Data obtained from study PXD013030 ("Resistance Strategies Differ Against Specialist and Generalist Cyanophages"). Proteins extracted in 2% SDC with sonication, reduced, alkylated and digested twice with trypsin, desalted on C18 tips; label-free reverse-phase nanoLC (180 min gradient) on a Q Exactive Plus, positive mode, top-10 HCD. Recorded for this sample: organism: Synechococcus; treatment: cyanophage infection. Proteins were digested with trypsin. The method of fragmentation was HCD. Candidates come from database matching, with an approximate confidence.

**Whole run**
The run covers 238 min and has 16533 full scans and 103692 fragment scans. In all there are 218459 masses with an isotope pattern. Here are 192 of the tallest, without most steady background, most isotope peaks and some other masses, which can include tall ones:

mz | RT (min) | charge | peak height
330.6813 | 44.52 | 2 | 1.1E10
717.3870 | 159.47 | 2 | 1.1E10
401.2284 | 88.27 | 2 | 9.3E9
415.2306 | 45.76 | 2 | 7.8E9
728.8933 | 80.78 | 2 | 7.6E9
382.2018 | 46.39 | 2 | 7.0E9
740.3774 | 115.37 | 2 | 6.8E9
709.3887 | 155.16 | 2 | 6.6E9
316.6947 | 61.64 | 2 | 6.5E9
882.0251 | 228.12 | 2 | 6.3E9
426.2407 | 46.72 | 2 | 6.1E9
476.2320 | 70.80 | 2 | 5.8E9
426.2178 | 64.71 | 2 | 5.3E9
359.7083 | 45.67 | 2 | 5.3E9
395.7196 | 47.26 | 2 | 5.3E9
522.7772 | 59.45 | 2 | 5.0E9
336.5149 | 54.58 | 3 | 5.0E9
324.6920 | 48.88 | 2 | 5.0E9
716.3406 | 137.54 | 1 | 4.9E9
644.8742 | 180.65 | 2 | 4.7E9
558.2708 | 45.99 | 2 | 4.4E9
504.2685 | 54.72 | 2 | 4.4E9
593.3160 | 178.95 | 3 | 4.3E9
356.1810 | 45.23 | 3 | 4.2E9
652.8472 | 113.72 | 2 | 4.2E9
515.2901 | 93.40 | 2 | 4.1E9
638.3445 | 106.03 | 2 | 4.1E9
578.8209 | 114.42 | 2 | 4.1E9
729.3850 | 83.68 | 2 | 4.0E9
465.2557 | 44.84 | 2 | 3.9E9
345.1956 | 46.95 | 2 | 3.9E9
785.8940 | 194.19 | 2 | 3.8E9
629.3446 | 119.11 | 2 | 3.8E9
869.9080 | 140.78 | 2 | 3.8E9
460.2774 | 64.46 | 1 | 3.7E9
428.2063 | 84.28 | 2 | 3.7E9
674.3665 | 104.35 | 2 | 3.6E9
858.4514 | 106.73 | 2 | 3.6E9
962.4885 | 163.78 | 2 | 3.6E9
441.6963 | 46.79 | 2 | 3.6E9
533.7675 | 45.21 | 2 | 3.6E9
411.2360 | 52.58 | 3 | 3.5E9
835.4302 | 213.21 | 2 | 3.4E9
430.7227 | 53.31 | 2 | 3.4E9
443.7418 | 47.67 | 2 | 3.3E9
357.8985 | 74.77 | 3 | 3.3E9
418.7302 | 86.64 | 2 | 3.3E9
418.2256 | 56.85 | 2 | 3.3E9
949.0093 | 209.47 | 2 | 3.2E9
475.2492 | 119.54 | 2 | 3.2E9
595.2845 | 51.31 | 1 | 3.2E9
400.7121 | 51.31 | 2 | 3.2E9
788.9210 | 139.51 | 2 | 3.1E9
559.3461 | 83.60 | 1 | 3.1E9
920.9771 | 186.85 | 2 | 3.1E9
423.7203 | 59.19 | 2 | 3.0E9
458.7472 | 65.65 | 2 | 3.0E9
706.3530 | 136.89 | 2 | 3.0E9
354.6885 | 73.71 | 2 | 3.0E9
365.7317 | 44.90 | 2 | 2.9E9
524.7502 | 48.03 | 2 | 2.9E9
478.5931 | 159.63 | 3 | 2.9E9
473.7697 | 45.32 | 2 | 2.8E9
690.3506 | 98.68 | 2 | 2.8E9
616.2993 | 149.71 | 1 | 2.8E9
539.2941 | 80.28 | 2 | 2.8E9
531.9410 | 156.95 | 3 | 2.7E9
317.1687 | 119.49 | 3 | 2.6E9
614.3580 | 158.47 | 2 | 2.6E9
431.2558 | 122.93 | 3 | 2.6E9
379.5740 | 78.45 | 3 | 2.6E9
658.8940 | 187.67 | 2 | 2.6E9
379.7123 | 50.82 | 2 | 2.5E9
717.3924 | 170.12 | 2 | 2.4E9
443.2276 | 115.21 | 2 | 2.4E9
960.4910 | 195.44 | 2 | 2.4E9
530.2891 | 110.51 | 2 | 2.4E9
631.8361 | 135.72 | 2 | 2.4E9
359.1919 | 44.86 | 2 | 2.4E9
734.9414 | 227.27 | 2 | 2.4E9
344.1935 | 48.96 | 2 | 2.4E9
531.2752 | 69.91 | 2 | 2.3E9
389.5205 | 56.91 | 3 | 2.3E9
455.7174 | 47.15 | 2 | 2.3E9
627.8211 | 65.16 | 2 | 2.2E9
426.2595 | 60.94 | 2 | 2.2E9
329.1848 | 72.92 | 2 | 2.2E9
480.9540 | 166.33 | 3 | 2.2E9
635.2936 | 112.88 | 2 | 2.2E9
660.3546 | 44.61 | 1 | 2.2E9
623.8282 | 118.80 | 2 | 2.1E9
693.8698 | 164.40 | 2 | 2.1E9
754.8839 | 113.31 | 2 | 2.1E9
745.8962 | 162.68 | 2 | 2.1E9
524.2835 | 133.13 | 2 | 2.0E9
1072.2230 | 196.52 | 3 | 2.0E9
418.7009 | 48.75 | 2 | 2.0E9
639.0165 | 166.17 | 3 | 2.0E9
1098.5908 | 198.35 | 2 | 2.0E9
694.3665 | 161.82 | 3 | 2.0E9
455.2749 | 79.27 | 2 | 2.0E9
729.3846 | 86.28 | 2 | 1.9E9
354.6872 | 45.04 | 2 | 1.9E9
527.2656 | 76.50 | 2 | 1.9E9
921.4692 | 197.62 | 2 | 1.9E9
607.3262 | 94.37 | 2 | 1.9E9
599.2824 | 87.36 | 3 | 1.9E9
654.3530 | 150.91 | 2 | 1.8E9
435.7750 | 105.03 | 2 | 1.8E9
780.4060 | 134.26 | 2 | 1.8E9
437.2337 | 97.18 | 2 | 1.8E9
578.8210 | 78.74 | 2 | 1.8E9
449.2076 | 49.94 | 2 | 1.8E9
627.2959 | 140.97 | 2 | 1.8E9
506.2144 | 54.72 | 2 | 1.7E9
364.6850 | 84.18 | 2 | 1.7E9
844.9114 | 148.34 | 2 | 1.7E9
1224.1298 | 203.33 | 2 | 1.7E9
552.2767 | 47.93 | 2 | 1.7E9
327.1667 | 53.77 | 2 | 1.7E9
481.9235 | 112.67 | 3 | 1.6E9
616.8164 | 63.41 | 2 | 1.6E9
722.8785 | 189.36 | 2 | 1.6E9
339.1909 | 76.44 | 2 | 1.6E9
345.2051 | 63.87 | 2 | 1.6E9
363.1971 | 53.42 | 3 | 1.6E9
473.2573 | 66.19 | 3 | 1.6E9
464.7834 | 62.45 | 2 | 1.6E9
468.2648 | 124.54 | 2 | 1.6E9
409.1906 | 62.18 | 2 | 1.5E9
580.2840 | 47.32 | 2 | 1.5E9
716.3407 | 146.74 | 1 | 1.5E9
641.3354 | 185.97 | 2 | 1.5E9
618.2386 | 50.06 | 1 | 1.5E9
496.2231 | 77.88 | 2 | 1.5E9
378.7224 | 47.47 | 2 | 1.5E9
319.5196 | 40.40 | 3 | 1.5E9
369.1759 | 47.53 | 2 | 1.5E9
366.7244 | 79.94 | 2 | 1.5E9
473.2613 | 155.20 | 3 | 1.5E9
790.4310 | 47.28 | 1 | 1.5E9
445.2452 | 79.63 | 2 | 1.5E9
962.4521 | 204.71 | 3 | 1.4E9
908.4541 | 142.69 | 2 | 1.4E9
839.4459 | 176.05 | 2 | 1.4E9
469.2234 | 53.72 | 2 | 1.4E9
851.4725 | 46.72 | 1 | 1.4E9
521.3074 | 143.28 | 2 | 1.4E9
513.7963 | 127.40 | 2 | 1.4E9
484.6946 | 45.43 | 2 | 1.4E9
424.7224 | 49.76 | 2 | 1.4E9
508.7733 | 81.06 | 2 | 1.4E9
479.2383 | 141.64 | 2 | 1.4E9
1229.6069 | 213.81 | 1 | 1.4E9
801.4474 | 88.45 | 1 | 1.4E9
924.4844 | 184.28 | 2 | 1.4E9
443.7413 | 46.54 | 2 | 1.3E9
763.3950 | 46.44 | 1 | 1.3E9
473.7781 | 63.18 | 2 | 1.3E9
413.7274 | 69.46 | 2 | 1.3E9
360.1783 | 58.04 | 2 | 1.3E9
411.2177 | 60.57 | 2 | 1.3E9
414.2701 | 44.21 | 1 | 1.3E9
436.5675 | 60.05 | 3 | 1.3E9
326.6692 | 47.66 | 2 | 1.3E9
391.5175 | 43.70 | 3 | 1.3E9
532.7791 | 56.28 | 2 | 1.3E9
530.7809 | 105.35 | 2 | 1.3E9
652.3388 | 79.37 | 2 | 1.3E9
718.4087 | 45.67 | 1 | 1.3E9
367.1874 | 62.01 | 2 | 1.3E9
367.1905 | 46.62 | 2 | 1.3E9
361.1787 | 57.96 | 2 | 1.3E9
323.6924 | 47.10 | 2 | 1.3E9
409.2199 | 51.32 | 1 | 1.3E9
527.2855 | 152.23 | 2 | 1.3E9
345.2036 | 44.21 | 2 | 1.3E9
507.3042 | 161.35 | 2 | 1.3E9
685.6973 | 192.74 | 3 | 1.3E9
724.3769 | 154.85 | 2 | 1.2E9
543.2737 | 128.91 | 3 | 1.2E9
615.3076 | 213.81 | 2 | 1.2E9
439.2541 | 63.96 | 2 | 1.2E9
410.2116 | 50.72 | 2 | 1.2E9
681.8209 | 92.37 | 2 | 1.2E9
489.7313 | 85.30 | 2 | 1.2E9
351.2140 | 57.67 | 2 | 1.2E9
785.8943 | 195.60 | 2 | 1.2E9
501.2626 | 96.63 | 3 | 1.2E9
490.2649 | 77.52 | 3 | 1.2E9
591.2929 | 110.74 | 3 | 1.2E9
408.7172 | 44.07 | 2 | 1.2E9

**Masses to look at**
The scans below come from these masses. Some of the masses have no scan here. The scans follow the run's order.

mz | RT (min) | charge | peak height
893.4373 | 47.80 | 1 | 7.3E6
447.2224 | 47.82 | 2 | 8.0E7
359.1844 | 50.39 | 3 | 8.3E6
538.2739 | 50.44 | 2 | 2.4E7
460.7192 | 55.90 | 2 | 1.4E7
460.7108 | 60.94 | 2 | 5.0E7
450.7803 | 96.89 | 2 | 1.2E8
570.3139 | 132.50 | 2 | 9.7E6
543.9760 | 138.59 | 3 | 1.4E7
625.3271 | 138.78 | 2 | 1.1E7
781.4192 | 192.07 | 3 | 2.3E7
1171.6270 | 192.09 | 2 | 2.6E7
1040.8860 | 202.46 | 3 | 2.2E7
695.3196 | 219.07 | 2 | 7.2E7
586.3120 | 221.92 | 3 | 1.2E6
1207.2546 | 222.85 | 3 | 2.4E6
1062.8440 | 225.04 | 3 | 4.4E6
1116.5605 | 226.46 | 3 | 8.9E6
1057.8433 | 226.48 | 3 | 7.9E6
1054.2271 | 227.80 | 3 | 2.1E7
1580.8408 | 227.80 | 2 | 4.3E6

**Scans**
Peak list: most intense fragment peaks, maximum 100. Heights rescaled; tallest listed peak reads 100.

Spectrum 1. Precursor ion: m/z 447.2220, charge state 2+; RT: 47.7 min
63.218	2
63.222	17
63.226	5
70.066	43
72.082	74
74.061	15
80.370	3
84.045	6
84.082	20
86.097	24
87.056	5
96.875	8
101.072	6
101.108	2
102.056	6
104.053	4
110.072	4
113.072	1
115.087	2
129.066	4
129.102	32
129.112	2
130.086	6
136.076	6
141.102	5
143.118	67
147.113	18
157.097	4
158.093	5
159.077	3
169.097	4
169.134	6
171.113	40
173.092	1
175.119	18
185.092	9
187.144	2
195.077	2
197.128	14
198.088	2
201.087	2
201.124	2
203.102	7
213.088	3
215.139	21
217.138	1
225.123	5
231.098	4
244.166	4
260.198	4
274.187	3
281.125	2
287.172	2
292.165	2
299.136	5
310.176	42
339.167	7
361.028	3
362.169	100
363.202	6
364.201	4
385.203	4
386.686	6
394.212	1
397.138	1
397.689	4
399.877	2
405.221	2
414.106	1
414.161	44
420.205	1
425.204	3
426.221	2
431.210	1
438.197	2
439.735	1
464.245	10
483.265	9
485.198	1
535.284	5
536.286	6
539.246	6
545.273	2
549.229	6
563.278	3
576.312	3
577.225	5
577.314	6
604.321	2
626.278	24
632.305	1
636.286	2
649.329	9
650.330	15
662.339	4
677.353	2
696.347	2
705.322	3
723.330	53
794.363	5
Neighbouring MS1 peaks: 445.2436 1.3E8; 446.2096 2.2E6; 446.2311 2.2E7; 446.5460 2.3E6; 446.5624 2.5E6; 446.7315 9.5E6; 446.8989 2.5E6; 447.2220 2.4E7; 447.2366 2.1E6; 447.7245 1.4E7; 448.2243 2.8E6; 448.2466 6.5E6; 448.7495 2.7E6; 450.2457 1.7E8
Candidates:
1. VAPSNDYK [firm, 99%]
Assignments:
147.11,y1
310.18,y2
425.20,y3
539.25,y4
626.28,y5
723.33,y6
362.17,y6^2
794.36,y7
397.69,y7^2
171.11,b2
129.10,y1-H2O
130.09,y1-NH3
292.17,y2-H2O
705.32,y6-H2O
143.12,a2
141.10,internal-AP-CO
157.10,internal-PS-CO
169.10,internal-AP
185.09,internal-PS
281.13,internal-PSN-H2O
299.14,internal-PSN
414.16,internal-PSND
577.23,internal-PSNDY
70.07,imm(P)
72.08,imm(V)
84.08,imm(K-NH3)
87.06,imm(N)
101.11,imm(K)
136.08,imm(Y)

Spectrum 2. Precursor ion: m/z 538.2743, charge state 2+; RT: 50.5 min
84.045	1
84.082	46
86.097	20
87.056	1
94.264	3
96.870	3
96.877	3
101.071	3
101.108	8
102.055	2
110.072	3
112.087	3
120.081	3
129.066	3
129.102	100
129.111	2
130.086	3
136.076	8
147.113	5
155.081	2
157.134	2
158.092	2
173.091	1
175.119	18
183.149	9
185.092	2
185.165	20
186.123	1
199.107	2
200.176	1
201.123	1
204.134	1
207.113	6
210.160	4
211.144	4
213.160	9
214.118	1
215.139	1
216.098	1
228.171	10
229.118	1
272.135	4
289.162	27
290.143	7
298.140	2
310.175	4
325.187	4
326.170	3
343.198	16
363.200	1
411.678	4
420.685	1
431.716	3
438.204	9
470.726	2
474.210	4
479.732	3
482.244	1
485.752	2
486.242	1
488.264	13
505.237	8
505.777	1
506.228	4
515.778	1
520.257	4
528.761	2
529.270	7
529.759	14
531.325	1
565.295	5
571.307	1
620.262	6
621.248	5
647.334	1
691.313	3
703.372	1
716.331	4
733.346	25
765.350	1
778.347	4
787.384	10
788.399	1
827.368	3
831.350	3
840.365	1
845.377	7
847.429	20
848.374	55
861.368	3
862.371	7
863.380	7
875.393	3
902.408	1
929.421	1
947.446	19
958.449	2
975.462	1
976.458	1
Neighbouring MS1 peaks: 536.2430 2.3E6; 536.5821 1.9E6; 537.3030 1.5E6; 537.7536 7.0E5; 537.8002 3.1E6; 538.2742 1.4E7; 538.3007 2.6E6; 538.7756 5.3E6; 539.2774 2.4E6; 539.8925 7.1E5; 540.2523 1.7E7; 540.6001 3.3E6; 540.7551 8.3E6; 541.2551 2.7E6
Candidates:
1. KVN[+0.9840]IDTDNR [firm, 99%]
Assignments:
175.12,y1
289.16,y2
505.24,y4
620.26,y5
733.35,y6
848.37,y7
947.45,y8
228.17,b2
343.20,b3
571.31,b5
787.38,b7
158.09,y1-NH3
272.14,y2-NH3
831.35,y7-NH3
210.16,b2-H2O
211.14,b2-NH3
325.19,b3-H2O
326.17,b3-NH3
101.11,a1
200.18,a2
529.27,precursor-H2O^2
529.76,precursor-NH3^2
201.12,internal-N[+0.9840]I-CO
229.12,internal-N[+0.9840]I
84.08,imm(K-NH3)
86.10,imm(L/I)
87.06,imm(N)
112.09,imm(R-NH3)

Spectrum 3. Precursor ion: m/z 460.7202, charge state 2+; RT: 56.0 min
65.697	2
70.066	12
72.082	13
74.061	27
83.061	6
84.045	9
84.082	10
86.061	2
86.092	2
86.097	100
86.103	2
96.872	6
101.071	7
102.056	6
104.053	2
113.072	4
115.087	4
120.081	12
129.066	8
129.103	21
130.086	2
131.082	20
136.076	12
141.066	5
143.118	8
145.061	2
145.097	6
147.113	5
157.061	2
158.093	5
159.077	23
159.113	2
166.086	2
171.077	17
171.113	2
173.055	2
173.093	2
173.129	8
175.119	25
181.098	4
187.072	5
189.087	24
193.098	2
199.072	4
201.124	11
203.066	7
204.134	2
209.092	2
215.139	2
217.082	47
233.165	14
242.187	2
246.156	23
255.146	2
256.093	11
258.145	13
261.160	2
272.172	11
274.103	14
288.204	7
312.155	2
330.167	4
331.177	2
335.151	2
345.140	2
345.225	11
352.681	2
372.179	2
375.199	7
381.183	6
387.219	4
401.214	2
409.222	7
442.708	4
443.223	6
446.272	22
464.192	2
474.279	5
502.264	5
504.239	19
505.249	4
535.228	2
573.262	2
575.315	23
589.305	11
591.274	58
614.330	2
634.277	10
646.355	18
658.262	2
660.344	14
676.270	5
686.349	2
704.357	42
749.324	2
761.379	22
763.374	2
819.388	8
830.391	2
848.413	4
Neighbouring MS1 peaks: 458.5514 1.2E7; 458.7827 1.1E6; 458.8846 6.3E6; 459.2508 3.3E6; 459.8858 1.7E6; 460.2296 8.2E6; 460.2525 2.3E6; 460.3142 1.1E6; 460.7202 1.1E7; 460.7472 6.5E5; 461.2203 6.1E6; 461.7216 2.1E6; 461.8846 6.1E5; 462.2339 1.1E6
Candidates:
1. TDLSEEAR [firm, 99%]
Assignments:
175.12,y1
246.16,y2
375.20,y3
504.24,y4
591.27,y5
704.36,y6
352.68,y6^2
819.39,y7
217.08,b2
330.17,b3
158.09,y1-NH3
573.26,y5-H2O
686.35,y6-H2O
199.07,b2-H2O
312.16,b3-H2O
74.06,a1
189.09,a2
173.13,internal-LS-CO
201.12,internal-LS
84.05,imm(E-H2O)
86.10,imm(L/I)
102.06,imm(E)
Another precursor seems to contribute: ASDAESLAR/2 at m/z 460.23, with b2 159.08, b3 274.10, b4 345.14, y4 446.27, y5 575.32, y6 646.36, y7 761.38, y8 848.41

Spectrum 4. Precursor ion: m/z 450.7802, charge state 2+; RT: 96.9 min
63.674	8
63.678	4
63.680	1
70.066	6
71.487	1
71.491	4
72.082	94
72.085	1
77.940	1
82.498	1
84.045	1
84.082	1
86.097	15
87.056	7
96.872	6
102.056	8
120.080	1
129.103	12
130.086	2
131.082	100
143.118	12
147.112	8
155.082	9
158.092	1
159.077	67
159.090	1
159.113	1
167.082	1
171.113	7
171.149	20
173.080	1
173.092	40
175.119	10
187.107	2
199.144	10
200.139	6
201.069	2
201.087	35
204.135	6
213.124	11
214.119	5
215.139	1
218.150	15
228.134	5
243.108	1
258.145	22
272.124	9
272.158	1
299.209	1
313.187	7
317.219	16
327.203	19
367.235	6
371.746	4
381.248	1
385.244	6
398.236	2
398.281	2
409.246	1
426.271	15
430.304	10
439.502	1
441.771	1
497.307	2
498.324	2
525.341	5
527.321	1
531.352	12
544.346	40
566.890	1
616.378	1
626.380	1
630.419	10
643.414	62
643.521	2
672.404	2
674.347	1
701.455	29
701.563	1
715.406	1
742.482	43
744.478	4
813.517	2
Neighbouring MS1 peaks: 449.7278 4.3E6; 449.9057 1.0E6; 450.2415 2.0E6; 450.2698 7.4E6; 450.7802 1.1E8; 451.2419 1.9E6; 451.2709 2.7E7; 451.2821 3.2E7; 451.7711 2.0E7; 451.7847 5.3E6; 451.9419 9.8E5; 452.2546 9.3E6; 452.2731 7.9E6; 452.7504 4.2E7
Candidates:
1. SAVVNLVAK [firm, 99%]
Assignments:
147.11,y1
218.15,y2
317.22,y3
430.30,y4
544.35,y5
643.41,y6
742.48,y7
371.75,y7^2
813.52,y8
159.08,b2
258.15,b3
129.10,y1-H2O
130.09,y1-NH3
200.14,y2-H2O
299.21,y3-H2O
527.32,y5-NH3
131.08,a2
441.77,precursor-H2O^2
143.12,internal-AV-CO
171.11,internal-AV
171.15,internal-VV-CO
199.14,internal-VV
214.12,internal-VN
228.13,internal-NL
313.19,internal-VVN
327.20,internal-VNL
426.27,internal-VVNL
72.08,imm(V)
84.08,imm(K-NH3)
86.10,imm(L/I)
87.06,imm(N)

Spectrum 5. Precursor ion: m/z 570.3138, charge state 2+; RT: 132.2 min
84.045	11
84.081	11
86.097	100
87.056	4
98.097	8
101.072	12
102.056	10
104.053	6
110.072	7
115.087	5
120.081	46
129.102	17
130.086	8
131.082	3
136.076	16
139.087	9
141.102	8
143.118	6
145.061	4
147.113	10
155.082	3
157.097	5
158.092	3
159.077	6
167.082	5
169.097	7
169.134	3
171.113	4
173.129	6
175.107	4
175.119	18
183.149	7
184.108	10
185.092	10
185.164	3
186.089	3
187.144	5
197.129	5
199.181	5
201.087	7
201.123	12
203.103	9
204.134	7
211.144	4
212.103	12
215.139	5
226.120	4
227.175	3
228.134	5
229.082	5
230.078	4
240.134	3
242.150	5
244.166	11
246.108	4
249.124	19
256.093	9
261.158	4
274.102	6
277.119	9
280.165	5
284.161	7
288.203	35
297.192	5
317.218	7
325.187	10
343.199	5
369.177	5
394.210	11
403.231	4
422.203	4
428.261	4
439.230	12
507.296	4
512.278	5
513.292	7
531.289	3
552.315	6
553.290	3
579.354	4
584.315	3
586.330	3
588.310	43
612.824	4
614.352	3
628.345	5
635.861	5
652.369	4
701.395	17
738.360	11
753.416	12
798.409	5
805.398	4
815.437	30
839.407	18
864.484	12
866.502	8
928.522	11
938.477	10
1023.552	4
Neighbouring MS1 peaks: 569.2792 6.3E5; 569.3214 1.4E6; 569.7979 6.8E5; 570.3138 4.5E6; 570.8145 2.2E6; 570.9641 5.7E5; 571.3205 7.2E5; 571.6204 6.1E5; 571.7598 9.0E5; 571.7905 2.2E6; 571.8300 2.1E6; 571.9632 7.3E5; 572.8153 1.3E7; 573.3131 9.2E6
Candidates:
1. [+57.0215]-GPLNIGQDLR [good, 85%]
2. something unlisted [speculative, 15%]
Assignments:
175.12,y1
288.20,y2
403.23,y3
531.29,y4
588.31,y5
701.40,y6
815.44,y7
928.52,y8
513.29,y9^2
212.10,b2
325.19,b3
439.23,b4
552.32,b5
158.09,y1-NH3
798.41,y7-NH3
422.20,b4-NH3
87.06,a1
184.11,a2
297.19,a3
84.05,imm(Q-NH3)
86.10,imm(L/I)
101.07,imm(Q)

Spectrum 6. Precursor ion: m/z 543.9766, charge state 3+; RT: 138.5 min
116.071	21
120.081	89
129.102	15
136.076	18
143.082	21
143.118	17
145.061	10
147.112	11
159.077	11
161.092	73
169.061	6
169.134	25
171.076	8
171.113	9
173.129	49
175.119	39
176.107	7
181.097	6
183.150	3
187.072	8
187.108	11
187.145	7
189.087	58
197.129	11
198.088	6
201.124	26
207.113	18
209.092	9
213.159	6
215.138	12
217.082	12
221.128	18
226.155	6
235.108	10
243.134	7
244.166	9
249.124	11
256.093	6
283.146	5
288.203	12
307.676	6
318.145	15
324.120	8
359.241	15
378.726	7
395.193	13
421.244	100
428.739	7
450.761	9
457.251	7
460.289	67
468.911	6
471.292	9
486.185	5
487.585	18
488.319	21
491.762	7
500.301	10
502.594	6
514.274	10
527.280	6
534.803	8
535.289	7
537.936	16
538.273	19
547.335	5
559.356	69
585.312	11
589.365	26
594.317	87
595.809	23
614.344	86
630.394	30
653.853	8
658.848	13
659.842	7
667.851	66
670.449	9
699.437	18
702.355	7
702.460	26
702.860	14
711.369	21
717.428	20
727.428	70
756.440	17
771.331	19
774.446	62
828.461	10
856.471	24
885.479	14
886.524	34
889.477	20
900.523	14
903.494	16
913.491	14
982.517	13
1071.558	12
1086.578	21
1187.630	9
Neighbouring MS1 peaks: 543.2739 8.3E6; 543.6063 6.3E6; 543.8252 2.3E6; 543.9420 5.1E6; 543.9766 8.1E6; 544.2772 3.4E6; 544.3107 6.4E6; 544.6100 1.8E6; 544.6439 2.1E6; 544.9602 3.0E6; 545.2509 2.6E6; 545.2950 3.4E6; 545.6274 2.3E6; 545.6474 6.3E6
Candidates:
1. RVLMGGLEGSAVTAIR [firm, 99%]
Assignments:
175.12,y1
288.20,y2
359.24,y3
460.29,y4
559.36,y5
630.39,y6
717.43,y7
774.45,y8
903.49,y9
500.30,b4
614.34,b6
307.68,b6^2
727.43,b7
856.47,b8
428.74,b8^2
913.49,b9
457.25,b9^2
1071.56,b11
756.44,y8-H2O
378.73,y8-H2O^2
885.48,y9-H2O
120.08,b2-NH3^2
982.52,b10-H2O
491.76,b10-H2O^2
527.28,b11-H2O^2
699.44,a7

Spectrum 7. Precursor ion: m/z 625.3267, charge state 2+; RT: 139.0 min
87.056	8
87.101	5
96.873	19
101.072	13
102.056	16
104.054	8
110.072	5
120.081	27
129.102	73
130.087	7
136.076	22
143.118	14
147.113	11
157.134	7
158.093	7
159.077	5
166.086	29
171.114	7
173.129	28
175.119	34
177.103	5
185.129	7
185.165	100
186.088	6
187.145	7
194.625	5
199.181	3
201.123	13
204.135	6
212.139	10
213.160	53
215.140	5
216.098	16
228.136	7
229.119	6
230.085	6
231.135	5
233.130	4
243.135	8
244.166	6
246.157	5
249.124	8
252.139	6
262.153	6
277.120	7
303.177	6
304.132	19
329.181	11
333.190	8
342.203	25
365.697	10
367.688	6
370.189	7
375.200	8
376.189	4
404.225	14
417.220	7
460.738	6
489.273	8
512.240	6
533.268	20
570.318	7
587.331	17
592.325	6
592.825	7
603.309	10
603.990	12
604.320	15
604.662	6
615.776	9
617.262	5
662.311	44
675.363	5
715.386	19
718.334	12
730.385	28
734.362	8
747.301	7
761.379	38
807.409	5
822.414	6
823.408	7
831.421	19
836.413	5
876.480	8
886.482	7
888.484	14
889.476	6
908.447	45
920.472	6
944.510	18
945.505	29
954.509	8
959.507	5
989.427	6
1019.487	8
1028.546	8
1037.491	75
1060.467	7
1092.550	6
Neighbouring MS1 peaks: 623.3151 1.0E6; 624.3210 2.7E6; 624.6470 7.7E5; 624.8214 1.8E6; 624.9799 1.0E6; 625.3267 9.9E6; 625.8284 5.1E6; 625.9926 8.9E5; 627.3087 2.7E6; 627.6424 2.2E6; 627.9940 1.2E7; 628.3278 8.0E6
Candidates:
1. VIEFVEEAASR [firm, 99%]
Assignments:
175.12,y1
262.15,y2
333.19,y3
404.23,y4
533.27,y5
662.31,y6
761.38,y7
908.45,y8
1037.49,y9
213.16,b2
342.20,b3
489.27,b4
158.09,y1-NH3
1019.49,y9-H2O
185.17,a2
376.19,internal-EFV
102.06,imm(E)
120.08,imm(F)

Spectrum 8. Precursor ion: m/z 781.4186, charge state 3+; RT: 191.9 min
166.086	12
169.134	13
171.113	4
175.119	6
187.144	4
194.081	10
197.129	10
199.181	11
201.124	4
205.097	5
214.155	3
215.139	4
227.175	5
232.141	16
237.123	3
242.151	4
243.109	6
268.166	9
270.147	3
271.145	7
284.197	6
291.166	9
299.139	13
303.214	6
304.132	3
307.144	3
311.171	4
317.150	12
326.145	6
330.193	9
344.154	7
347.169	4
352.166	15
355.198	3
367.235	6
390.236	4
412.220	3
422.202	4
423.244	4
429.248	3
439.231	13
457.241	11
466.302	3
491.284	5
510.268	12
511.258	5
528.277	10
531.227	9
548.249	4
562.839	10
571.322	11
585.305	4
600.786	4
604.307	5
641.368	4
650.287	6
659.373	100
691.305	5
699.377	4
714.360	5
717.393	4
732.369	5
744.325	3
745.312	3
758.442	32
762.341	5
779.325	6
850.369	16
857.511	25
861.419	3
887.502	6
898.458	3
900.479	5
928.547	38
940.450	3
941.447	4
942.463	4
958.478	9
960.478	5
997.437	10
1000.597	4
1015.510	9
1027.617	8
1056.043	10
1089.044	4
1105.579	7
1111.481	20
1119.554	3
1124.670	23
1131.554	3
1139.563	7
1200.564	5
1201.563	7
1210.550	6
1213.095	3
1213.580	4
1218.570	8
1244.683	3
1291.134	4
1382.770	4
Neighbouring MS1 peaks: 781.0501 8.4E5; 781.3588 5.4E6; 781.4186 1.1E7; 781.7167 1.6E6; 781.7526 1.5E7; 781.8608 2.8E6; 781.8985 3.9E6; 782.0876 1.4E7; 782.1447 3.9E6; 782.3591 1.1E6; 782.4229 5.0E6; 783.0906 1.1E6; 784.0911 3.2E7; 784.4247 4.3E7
Candidates:
1. GGQTLAGFDLGNSPVAVVPATVSGK [firm, 99%]
Assignments:
291.17,y3
390.24,y4
491.28,y5
659.37,y7
330.19,y7^2
758.44,y8
857.51,y9
928.55,y10
1027.62,y11
1124.67,y12
562.84,y12^2
1382.77,y15
243.11,b3
344.15,b4
457.24,b5
528.28,b6
585.31,b7
732.37,b8
960.48,b10
1131.55,b12
1218.57,b13
641.37,y7-H2O
326.15,b4-H2O
439.23,b5-H2O
510.27,b6-H2O
511.26,b6-NH3
714.36,b8-H2O
942.46,b10-H2O
1200.56,b13-H2O
429.25,a5
169.13,internal-PV-CO
171.11,internal-LG
187.14,internal-TL-CO
197.13,internal-PV
201.12,internal-TV
205.10,internal-GF
215.14,internal-TL
242.15,internal-LAG
268.17,internal-PVA
270.15,internal-PAT
355.20,internal-SPVA
367.24,internal-PVAV
466.30,internal-PVAVV
1201.56,b13-H2O+i

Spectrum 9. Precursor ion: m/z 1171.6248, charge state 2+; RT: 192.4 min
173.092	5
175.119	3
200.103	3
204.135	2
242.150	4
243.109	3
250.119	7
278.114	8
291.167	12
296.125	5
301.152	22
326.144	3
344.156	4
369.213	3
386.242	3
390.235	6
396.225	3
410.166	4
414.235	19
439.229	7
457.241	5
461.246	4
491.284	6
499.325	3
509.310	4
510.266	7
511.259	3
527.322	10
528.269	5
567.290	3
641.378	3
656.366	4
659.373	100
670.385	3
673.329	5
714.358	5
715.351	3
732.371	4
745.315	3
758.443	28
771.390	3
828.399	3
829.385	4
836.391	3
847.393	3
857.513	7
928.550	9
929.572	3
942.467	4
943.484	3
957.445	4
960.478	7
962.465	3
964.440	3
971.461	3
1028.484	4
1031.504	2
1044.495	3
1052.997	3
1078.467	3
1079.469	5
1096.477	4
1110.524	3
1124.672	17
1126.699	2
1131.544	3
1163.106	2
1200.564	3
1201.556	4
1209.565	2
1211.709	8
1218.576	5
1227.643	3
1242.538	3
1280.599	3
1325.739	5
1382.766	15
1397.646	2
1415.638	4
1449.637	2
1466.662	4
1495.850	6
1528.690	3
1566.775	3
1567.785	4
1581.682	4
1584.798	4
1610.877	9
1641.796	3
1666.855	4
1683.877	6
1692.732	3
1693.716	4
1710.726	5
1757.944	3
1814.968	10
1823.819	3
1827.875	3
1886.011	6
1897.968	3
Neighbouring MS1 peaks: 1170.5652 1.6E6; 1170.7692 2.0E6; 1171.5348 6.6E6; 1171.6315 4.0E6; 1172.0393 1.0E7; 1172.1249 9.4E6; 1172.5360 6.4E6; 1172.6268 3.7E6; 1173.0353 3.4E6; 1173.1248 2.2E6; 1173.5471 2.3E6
Same neutral mass as scan 8, at another charge and at about the same time. Recurring here: scan 8's y4, y5, y7, y8, y9, y10, y12 and y15.
Candidates:
1. GGQTLAGFDLGNSPVAVVPATVSGK [firm, 99%]
Assignments:
204.14,y2
291.17,y3
390.24,y4
491.28,y5
659.37,y7
758.44,y8
857.51,y9
928.55,y10
1124.67,y12
1211.71,y13
1325.74,y14
1382.77,y15
1495.85,y16
1610.88,y17
1757.94,y18
1814.97,y19
1886.01,y20
243.11,b3
344.16,b4
457.24,b5
732.37,b8
847.39,b9
960.48,b10
1131.54,b12
1218.58,b13
1584.80,b17
1683.88,b18
326.14,b4-H2O
439.23,b5-H2O
510.27,b6-H2O
511.26,b6-NH3
567.29,b7-H2O
714.36,b8-H2O
715.35,b8-NH3
829.39,b9-H2O
942.47,b10-H2O
1200.56,b13-H2O
1201.56,b13-NH3
1566.78,b17-H2O
1567.79,b17-NH3
1666.86,b18-NH3
1163.11,precursor-NH3^2
173.09,internal-AT
242.15,internal-LAG
369.21,internal-VPAT
414.24,internal-QTLA

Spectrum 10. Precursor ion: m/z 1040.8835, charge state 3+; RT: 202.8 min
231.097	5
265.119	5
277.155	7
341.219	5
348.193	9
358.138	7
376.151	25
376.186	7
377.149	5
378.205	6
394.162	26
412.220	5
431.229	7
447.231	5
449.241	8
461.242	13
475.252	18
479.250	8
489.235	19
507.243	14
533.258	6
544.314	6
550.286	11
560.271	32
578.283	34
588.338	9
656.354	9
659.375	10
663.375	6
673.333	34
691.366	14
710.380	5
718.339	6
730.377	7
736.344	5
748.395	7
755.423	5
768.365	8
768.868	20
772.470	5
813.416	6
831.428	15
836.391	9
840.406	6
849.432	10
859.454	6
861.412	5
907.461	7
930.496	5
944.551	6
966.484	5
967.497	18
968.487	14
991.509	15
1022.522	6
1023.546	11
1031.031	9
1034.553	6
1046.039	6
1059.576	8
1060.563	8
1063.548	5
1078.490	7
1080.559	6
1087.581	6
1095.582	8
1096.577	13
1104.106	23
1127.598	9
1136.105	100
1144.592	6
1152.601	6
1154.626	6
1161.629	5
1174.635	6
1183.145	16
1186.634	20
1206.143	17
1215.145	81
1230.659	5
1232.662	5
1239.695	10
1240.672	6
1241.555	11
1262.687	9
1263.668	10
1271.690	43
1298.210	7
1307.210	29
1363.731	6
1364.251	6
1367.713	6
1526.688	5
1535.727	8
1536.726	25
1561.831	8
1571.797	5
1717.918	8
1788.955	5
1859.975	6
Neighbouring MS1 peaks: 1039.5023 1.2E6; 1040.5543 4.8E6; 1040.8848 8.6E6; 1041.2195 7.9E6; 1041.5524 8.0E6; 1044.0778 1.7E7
Candidates:
1. ETYLALGTPGASVAAGVNLM[+15.9949]KDTALAIVNDK with an M+1 precursor [firm, 99%]
Assignments:
376.19,y3
475.25,y4
588.34,y5
659.38,y6
772.47,y7
944.55,y9
1059.58,y10
1561.83,y14
1717.92,y16
859.45,y16^2
1788.96,y17
1859.98,y18
930.50,y18^2
1023.55,y20^2
1087.58,y22^2
1136.11,y23^2
1186.63,y24^2
1215.15,y25^2
1271.69,y26^2
1307.21,y27^2
1363.73,y28^2
231.10,b2
394.16,b3
507.24,b4
578.28,b5
691.37,b6
748.40,b7
849.43,b8
1031.03,b21^2
755.42,y7-NH3
1104.11,y23-CH4SO^2
1127.60,y23-NH3^2
1154.63,y24-CH4SO^2
1183.15,y25-CH4SO^2
1206.14,y25-H2O^2
1262.69,y26-H2O^2
1298.21,y27-H2O^2
376.15,b3-H2O
489.24,b4-H2O
560.27,b5-H2O
730.38,b7-H2O
831.43,b8-H2O
1022.52,b21-NH3^2
479.25,a4
550.29,a5
663.38,a6
1034.55,precursor-H2O^3
265.12,internal-TY
277.16,internal-YL
348.19,internal-YLA
378.21,internal-TYL
412.22,internal-PGASV
449.24,internal-TYLA

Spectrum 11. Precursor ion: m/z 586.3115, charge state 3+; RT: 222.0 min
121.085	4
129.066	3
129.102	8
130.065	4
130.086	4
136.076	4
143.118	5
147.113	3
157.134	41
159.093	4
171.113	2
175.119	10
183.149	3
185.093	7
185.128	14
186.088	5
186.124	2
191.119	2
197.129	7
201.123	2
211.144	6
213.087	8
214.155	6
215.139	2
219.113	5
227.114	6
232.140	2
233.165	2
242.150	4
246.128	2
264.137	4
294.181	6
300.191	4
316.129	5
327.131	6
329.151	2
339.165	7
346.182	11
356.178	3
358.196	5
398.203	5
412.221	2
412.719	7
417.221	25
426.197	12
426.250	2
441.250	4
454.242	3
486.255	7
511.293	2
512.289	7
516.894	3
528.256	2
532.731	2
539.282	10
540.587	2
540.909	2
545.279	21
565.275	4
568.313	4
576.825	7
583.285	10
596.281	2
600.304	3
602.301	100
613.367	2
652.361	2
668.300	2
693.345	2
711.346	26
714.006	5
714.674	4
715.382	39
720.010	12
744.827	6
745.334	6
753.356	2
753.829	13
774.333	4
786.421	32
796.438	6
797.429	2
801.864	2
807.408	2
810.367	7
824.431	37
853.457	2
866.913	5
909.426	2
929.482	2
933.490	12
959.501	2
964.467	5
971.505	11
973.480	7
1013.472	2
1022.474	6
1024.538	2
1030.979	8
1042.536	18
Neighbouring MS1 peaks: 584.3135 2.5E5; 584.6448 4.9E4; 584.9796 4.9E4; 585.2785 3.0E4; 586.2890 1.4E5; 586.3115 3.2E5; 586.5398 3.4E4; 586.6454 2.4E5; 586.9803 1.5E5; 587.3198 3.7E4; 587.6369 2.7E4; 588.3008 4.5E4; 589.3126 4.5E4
Candidates:
1. PLGWEQLFALGQANGR [firm, 99%]
Assignments:
175.12,y1
232.14,y2
346.18,y3
417.22,y4
545.28,y5
602.30,y6
715.38,y7
358.20,y7^2
786.42,y8
933.49,y9
211.14,b2
454.24,b4
583.29,b5
711.35,b6
824.43,b7
971.51,b8
1042.54,b9
528.26,y5-NH3
565.28,b5-H2O
807.41,b7-NH3
183.15,a2
426.25,a4
796.44,a7
143.12,internal-LG-CO
157.13,internal-AL-CO
171.11,internal-LG
185.13,internal-AL
186.09,internal-GQ
191.12,internal-FA-CO
214.16,internal-QL-CO
219.11,internal-FA
242.15,internal-QL
316.13,internal-WE
159.09,imm(W)

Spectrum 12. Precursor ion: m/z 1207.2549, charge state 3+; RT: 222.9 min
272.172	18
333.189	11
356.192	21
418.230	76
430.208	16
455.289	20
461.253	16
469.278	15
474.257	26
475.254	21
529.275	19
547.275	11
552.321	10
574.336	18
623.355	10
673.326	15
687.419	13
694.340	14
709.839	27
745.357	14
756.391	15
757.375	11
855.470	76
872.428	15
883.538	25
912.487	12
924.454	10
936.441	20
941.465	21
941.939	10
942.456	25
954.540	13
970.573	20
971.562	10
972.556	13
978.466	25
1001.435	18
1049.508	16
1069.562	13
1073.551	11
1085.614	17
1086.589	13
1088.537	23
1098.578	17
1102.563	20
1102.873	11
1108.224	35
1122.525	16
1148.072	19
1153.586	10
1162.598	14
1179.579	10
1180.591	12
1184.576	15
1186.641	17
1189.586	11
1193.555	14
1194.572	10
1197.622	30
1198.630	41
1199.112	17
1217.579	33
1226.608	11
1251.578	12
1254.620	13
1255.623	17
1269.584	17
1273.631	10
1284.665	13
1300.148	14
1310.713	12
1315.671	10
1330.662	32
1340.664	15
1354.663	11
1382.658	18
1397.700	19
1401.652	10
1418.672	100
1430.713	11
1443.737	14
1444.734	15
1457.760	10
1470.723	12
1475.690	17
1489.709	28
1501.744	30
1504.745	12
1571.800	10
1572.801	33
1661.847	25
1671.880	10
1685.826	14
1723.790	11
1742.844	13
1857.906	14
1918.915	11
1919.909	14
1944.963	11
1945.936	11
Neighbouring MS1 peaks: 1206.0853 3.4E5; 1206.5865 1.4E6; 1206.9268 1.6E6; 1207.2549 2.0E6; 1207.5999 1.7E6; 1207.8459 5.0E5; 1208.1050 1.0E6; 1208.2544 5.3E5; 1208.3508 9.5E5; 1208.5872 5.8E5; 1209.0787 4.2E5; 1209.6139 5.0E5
Candidates:
1. HWLTM[+15.9949]AEPTWPAVHYPPIDYQDIIYYSAPK with an M+1 precursor [speculative, 35%]
2. HWLTMAEPTW[+15.9949]PAVHYPPIDYQDIIYYSAPK with an M+1 precursor [speculative, 10%]
3. HW[+15.9949]LTMAEPTWPAVHYPPIDYQDIIYYSAPK with an M+1 precursor [speculative, 5%]
4. something unlisted [tentative, 50%]
Same sequence; the site is what is uncertain.
Assignments for the first candidate:
954.54,y8
1069.56,y9
1197.62,y10
1475.69,y12
1685.83,y14
1945.94,y16
1269.58,b10
1180.59,y10-NH3
1571.80,y13-NH3
1251.58,b10-H2O
1198.63,y10+i
1572.80,y13-NH3+i

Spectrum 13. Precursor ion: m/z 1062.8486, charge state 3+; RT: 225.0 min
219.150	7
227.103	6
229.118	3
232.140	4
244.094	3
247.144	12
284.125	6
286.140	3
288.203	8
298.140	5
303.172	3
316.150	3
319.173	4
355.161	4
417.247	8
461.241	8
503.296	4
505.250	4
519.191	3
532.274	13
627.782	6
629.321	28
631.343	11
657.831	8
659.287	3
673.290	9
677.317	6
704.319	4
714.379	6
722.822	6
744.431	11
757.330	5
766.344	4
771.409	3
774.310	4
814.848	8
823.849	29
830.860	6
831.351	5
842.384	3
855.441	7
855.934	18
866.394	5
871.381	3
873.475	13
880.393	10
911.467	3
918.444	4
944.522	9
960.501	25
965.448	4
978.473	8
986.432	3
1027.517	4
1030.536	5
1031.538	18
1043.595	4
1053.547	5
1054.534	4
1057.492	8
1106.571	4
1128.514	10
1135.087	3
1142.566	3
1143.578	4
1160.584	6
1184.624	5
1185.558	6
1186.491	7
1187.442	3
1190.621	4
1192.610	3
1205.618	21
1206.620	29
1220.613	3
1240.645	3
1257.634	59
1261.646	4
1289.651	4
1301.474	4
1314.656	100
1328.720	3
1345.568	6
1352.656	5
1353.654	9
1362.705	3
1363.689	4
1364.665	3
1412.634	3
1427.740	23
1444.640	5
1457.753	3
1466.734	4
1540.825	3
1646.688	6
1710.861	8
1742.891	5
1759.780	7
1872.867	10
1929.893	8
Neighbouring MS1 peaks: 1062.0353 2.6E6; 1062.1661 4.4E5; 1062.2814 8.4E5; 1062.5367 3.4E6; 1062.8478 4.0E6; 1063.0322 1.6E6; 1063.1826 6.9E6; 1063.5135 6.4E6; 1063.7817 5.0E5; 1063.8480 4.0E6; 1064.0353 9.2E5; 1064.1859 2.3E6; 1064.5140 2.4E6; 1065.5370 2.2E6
Candidates:
1. VFVDPM[+15.9949]HGSAAGC[+57.0215]VSDLLGPEASELVDEIR [good, 90%]
Assignments:
288.20,y2
417.25,y3
532.27,y4
631.34,y5
744.43,y6
873.48,y7
960.50,y8
1031.54,y9
1160.58,y10
1257.63,y11
629.32,y11^2
1314.66,y12
657.83,y12^2
1427.74,y13
714.38,y13^2
1540.83,y14
1742.89,y16
247.14,b2
461.24,b4
842.38,b7
986.43,b9
1128.51,b11
1345.57,b13
673.29,b13^2
1444.64,b14
722.82,b14^2
766.34,b15^2
1646.69,b16
823.85,b16^2
1759.78,b17
880.39,b17^2
1872.87,b18
1929.89,b19
965.45,b19^2
1142.57,y10-H2O
1412.63,y27-NH3^2
757.33,b15-H2O^2
814.85,b16-H2O^2
871.38,b17-H2O^2
219.15,a2
227.10,internal-PE
229.12,internal-DL
284.13,internal-GPE
298.14,internal-PEA
316.15,internal-SDL
355.16,internal-GPEA
1143.58,y10-H2O+i

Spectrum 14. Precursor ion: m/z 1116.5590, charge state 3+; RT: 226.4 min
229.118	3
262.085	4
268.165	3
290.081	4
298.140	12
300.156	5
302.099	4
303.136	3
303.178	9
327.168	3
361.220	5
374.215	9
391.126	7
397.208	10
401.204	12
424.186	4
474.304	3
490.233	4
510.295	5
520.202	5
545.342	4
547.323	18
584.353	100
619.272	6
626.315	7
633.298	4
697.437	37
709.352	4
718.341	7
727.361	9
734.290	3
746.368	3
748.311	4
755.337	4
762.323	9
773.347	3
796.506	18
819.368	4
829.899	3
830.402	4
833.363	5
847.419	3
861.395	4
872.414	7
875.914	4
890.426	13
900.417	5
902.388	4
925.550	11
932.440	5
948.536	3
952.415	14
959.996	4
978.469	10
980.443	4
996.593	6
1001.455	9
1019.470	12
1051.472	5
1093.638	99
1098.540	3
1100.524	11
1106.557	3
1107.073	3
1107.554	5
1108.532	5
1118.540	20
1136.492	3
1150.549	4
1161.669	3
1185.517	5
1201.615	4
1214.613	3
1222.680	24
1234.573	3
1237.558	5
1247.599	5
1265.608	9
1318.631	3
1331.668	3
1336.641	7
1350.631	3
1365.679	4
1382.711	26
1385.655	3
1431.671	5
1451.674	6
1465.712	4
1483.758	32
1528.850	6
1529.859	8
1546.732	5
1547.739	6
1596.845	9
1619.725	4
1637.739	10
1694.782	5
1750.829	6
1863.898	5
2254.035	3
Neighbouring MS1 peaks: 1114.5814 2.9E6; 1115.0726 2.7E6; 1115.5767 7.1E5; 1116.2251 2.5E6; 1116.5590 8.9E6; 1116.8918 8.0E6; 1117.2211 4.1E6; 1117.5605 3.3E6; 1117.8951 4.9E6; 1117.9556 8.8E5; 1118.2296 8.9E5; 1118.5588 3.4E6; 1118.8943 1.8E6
Candidates:
1. VSVDPQTYEVFADGELLTC[+57.0215]EPAEVLPLAQR with an M+1 precursor [firm, 99%]
Assignments:
303.18,y2
374.22,y3
584.35,y5
697.44,y6
796.51,y7
925.55,y8
996.59,y9
1093.64,y10
547.32,y10^2
1222.68,y11
1382.71,y12
1483.76,y13
1596.85,y14
401.20,b4
626.32,b6
727.36,b7
890.43,b8
1019.47,b9
1118.54,b10
1265.61,b11
1336.64,b12
1451.67,b13
1637.74,b15
1750.83,b16
1863.90,b17
2254.04,b20
1365.68,y12-NH3
1106.56,y20-NH3^2
268.17,b3-H2O
709.35,b7-H2O
872.41,b8-H2O
1001.46,b9-H2O
1100.52,b10-H2O
1247.60,b11-H2O
1318.63,b12-H2O
1619.73,b15-H2O
229.12,internal-EV
262.09,internal-TC[+57.0215]
290.08,internal-C[+57.0215]E
298.14,internal-EPA
300.16,internal-GEL
302.10,internal-DGE
327.17,internal-PQT
391.13,internal-TC[+57.0215]E
397.21,internal-PAEV
490.23,internal-PQTY
510.30,internal-PAEVL
619.27,internal-PQTYE
718.34,internal-PQTYEV

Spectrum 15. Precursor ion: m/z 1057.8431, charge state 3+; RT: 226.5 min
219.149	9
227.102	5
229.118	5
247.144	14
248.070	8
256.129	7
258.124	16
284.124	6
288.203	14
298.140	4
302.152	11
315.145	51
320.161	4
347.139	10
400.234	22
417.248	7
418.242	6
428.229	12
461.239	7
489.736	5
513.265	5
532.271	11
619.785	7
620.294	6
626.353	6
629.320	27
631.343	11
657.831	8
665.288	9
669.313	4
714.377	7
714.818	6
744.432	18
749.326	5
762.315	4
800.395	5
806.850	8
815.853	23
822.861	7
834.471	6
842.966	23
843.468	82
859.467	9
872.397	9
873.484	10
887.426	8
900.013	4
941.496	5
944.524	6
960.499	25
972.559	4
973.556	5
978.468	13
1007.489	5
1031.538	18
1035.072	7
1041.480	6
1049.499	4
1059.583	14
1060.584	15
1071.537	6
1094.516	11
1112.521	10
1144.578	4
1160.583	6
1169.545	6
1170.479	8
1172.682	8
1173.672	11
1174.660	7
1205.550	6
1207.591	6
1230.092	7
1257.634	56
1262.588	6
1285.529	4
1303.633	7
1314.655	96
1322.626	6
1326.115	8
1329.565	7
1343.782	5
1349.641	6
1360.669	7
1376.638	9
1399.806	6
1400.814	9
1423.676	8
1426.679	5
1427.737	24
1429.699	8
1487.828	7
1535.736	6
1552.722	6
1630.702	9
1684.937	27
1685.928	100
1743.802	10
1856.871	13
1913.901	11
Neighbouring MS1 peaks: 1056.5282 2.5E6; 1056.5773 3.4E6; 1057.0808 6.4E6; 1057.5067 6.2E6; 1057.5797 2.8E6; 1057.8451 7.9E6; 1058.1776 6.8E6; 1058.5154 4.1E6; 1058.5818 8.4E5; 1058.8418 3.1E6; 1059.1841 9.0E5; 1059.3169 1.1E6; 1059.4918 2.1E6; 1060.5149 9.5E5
Candidates:
1. VFVDPMHGSAAGC[+57.0215]VSDLLGPEASELVDEIR with an M+1 precursor [firm, 99%]
Assignments:
288.20,y2
417.25,y3
532.27,y4
631.34,y5
744.43,y6
960.50,y8
1031.54,y9
1160.58,y10
1257.63,y11
629.32,y11^2
1314.66,y12
657.83,y12^2
1427.74,y13
714.38,y13^2
247.14,b2
461.24,b4
1041.48,b10
1112.52,b11
1169.55,b12
1329.57,b13
665.29,b13^2
714.82,b14^2
1630.70,b16
815.85,b16^2
1743.80,b17
872.40,b17^2
1856.87,b18
1913.90,b19
258.12,y4-NH3^2
428.23,y7-H2O^2
1094.52,b11-H2O
749.33,b15-H2O^2
806.85,b16-H2O^2
219.15,a2
227.10,internal-PE
229.12,internal-DL
284.12,internal-GPE
298.14,internal-PEA
347.14,internal-C[+57.0215]VS

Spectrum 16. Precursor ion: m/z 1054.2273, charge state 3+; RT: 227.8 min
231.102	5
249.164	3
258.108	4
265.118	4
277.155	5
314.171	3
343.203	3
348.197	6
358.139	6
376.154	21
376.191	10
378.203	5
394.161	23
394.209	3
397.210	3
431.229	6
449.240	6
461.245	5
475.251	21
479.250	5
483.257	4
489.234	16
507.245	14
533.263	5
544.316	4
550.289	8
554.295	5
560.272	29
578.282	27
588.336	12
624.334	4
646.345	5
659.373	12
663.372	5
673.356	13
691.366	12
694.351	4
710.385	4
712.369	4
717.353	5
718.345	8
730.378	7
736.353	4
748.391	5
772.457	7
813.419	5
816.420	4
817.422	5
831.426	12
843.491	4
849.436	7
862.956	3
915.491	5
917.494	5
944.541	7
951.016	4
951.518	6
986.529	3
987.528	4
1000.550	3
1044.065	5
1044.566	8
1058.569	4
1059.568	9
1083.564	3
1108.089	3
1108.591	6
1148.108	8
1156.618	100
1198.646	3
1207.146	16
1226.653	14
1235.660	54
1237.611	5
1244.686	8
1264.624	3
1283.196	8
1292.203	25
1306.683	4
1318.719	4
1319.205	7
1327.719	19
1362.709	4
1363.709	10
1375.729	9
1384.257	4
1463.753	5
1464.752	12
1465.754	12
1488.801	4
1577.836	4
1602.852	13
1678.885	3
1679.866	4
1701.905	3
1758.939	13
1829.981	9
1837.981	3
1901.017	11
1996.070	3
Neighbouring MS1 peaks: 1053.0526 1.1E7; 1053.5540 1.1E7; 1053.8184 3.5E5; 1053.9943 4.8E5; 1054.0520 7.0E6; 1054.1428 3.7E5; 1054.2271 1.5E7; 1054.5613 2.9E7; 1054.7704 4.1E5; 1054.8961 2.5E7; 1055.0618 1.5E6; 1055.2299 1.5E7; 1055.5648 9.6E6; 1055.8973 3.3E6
Candidates:
1. ETYLALGTPGASVAAGVNLMK[+57.0215]DTALAIVNDK [good, 90%]
Assignments:
475.25,y4
588.34,y5
659.37,y6
772.46,y7
843.49,y8
944.54,y9
1059.57,y10
1244.69,y11
1375.73,y12
1488.80,y13
1602.85,y14
1758.94,y16
1829.98,y17
915.49,y17^2
1901.02,y18
951.02,y18^2
1000.55,y19^2
1044.07,y20^2
1108.09,y22^2
1156.62,y23^2
1207.15,y24^2
1235.66,y25^2
1292.20,y26^2
1327.72,y27^2
1384.26,y28^2
394.16,b3
507.25,b4
578.28,b5
691.37,b6
748.39,b7
849.44,b8
1148.11,y23-NH3^2
1283.20,y26-H2O^2
1318.72,y27-H2O^2
1319.21,y27-NH3^2
376.15,b3-H2O
489.23,b4-H2O
560.27,b5-H2O
673.36,b6-H2O
730.38,b7-H2O
831.43,b8-H2O
479.25,a4
550.29,a5
663.37,a6
265.12,internal-TY
277.16,internal-YL
378.20,internal-TYL
449.24,internal-TYLA
483.26,internal-PGASVA
951.52,y18^2+i
1044.57,y20^2+i
1108.59,y22^2+i

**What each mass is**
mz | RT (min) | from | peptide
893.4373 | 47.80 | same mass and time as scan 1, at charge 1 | VAPSNDYK
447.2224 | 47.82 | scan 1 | VAPSNDYK
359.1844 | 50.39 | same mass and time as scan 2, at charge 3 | KVN[+0.9840]IDTDNR
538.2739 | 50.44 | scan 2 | KVN[+0.9840]IDTDNR
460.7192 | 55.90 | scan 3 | TDLSEEAR
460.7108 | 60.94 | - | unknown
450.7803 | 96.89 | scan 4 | SAVVNLVAK
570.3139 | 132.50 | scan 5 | [+57.0215]-GPLNIGQDLR
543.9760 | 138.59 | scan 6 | RVLMGGLEGSAVTAIR
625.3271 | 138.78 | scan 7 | VIEFVEEAASR
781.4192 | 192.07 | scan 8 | GGQTLAGFDLGNSPVAVVPATVSGK
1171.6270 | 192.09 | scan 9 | GGQTLAGFDLGNSPVAVVPATVSGK
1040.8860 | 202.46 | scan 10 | ETYLALGTPGASVAAGVNLM[+15.9949]KDTALAIVNDK with an M+1 precursor
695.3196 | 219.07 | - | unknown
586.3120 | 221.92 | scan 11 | PLGWEQLFALGQANGR
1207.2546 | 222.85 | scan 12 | HWLTM[+15.9949]AEPTWPAVHYPPIDYQDIIYYSAPK with an M+1 precursor (only a guess)
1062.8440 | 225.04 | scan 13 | VFVDPM[+15.9949]HGSAAGC[+57.0215]VSDLLGPEASELVDEIR
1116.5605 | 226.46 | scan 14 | VSVDPQTYEVFADGELLTC[+57.0215]EPAEVLPLAQR with an M+1 precursor
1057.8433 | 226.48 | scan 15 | VFVDPMHGSAAGC[+57.0215]VSDLLGPEASELVDEIR with an M+1 precursor
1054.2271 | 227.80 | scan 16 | ETYLALGTPGASVAAGVNLMK[+57.0215]DTALAIVNDK
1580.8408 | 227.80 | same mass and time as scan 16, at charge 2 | ETYLALGTPGASVAAGVNLMK[+57.0215]DTALAIVNDK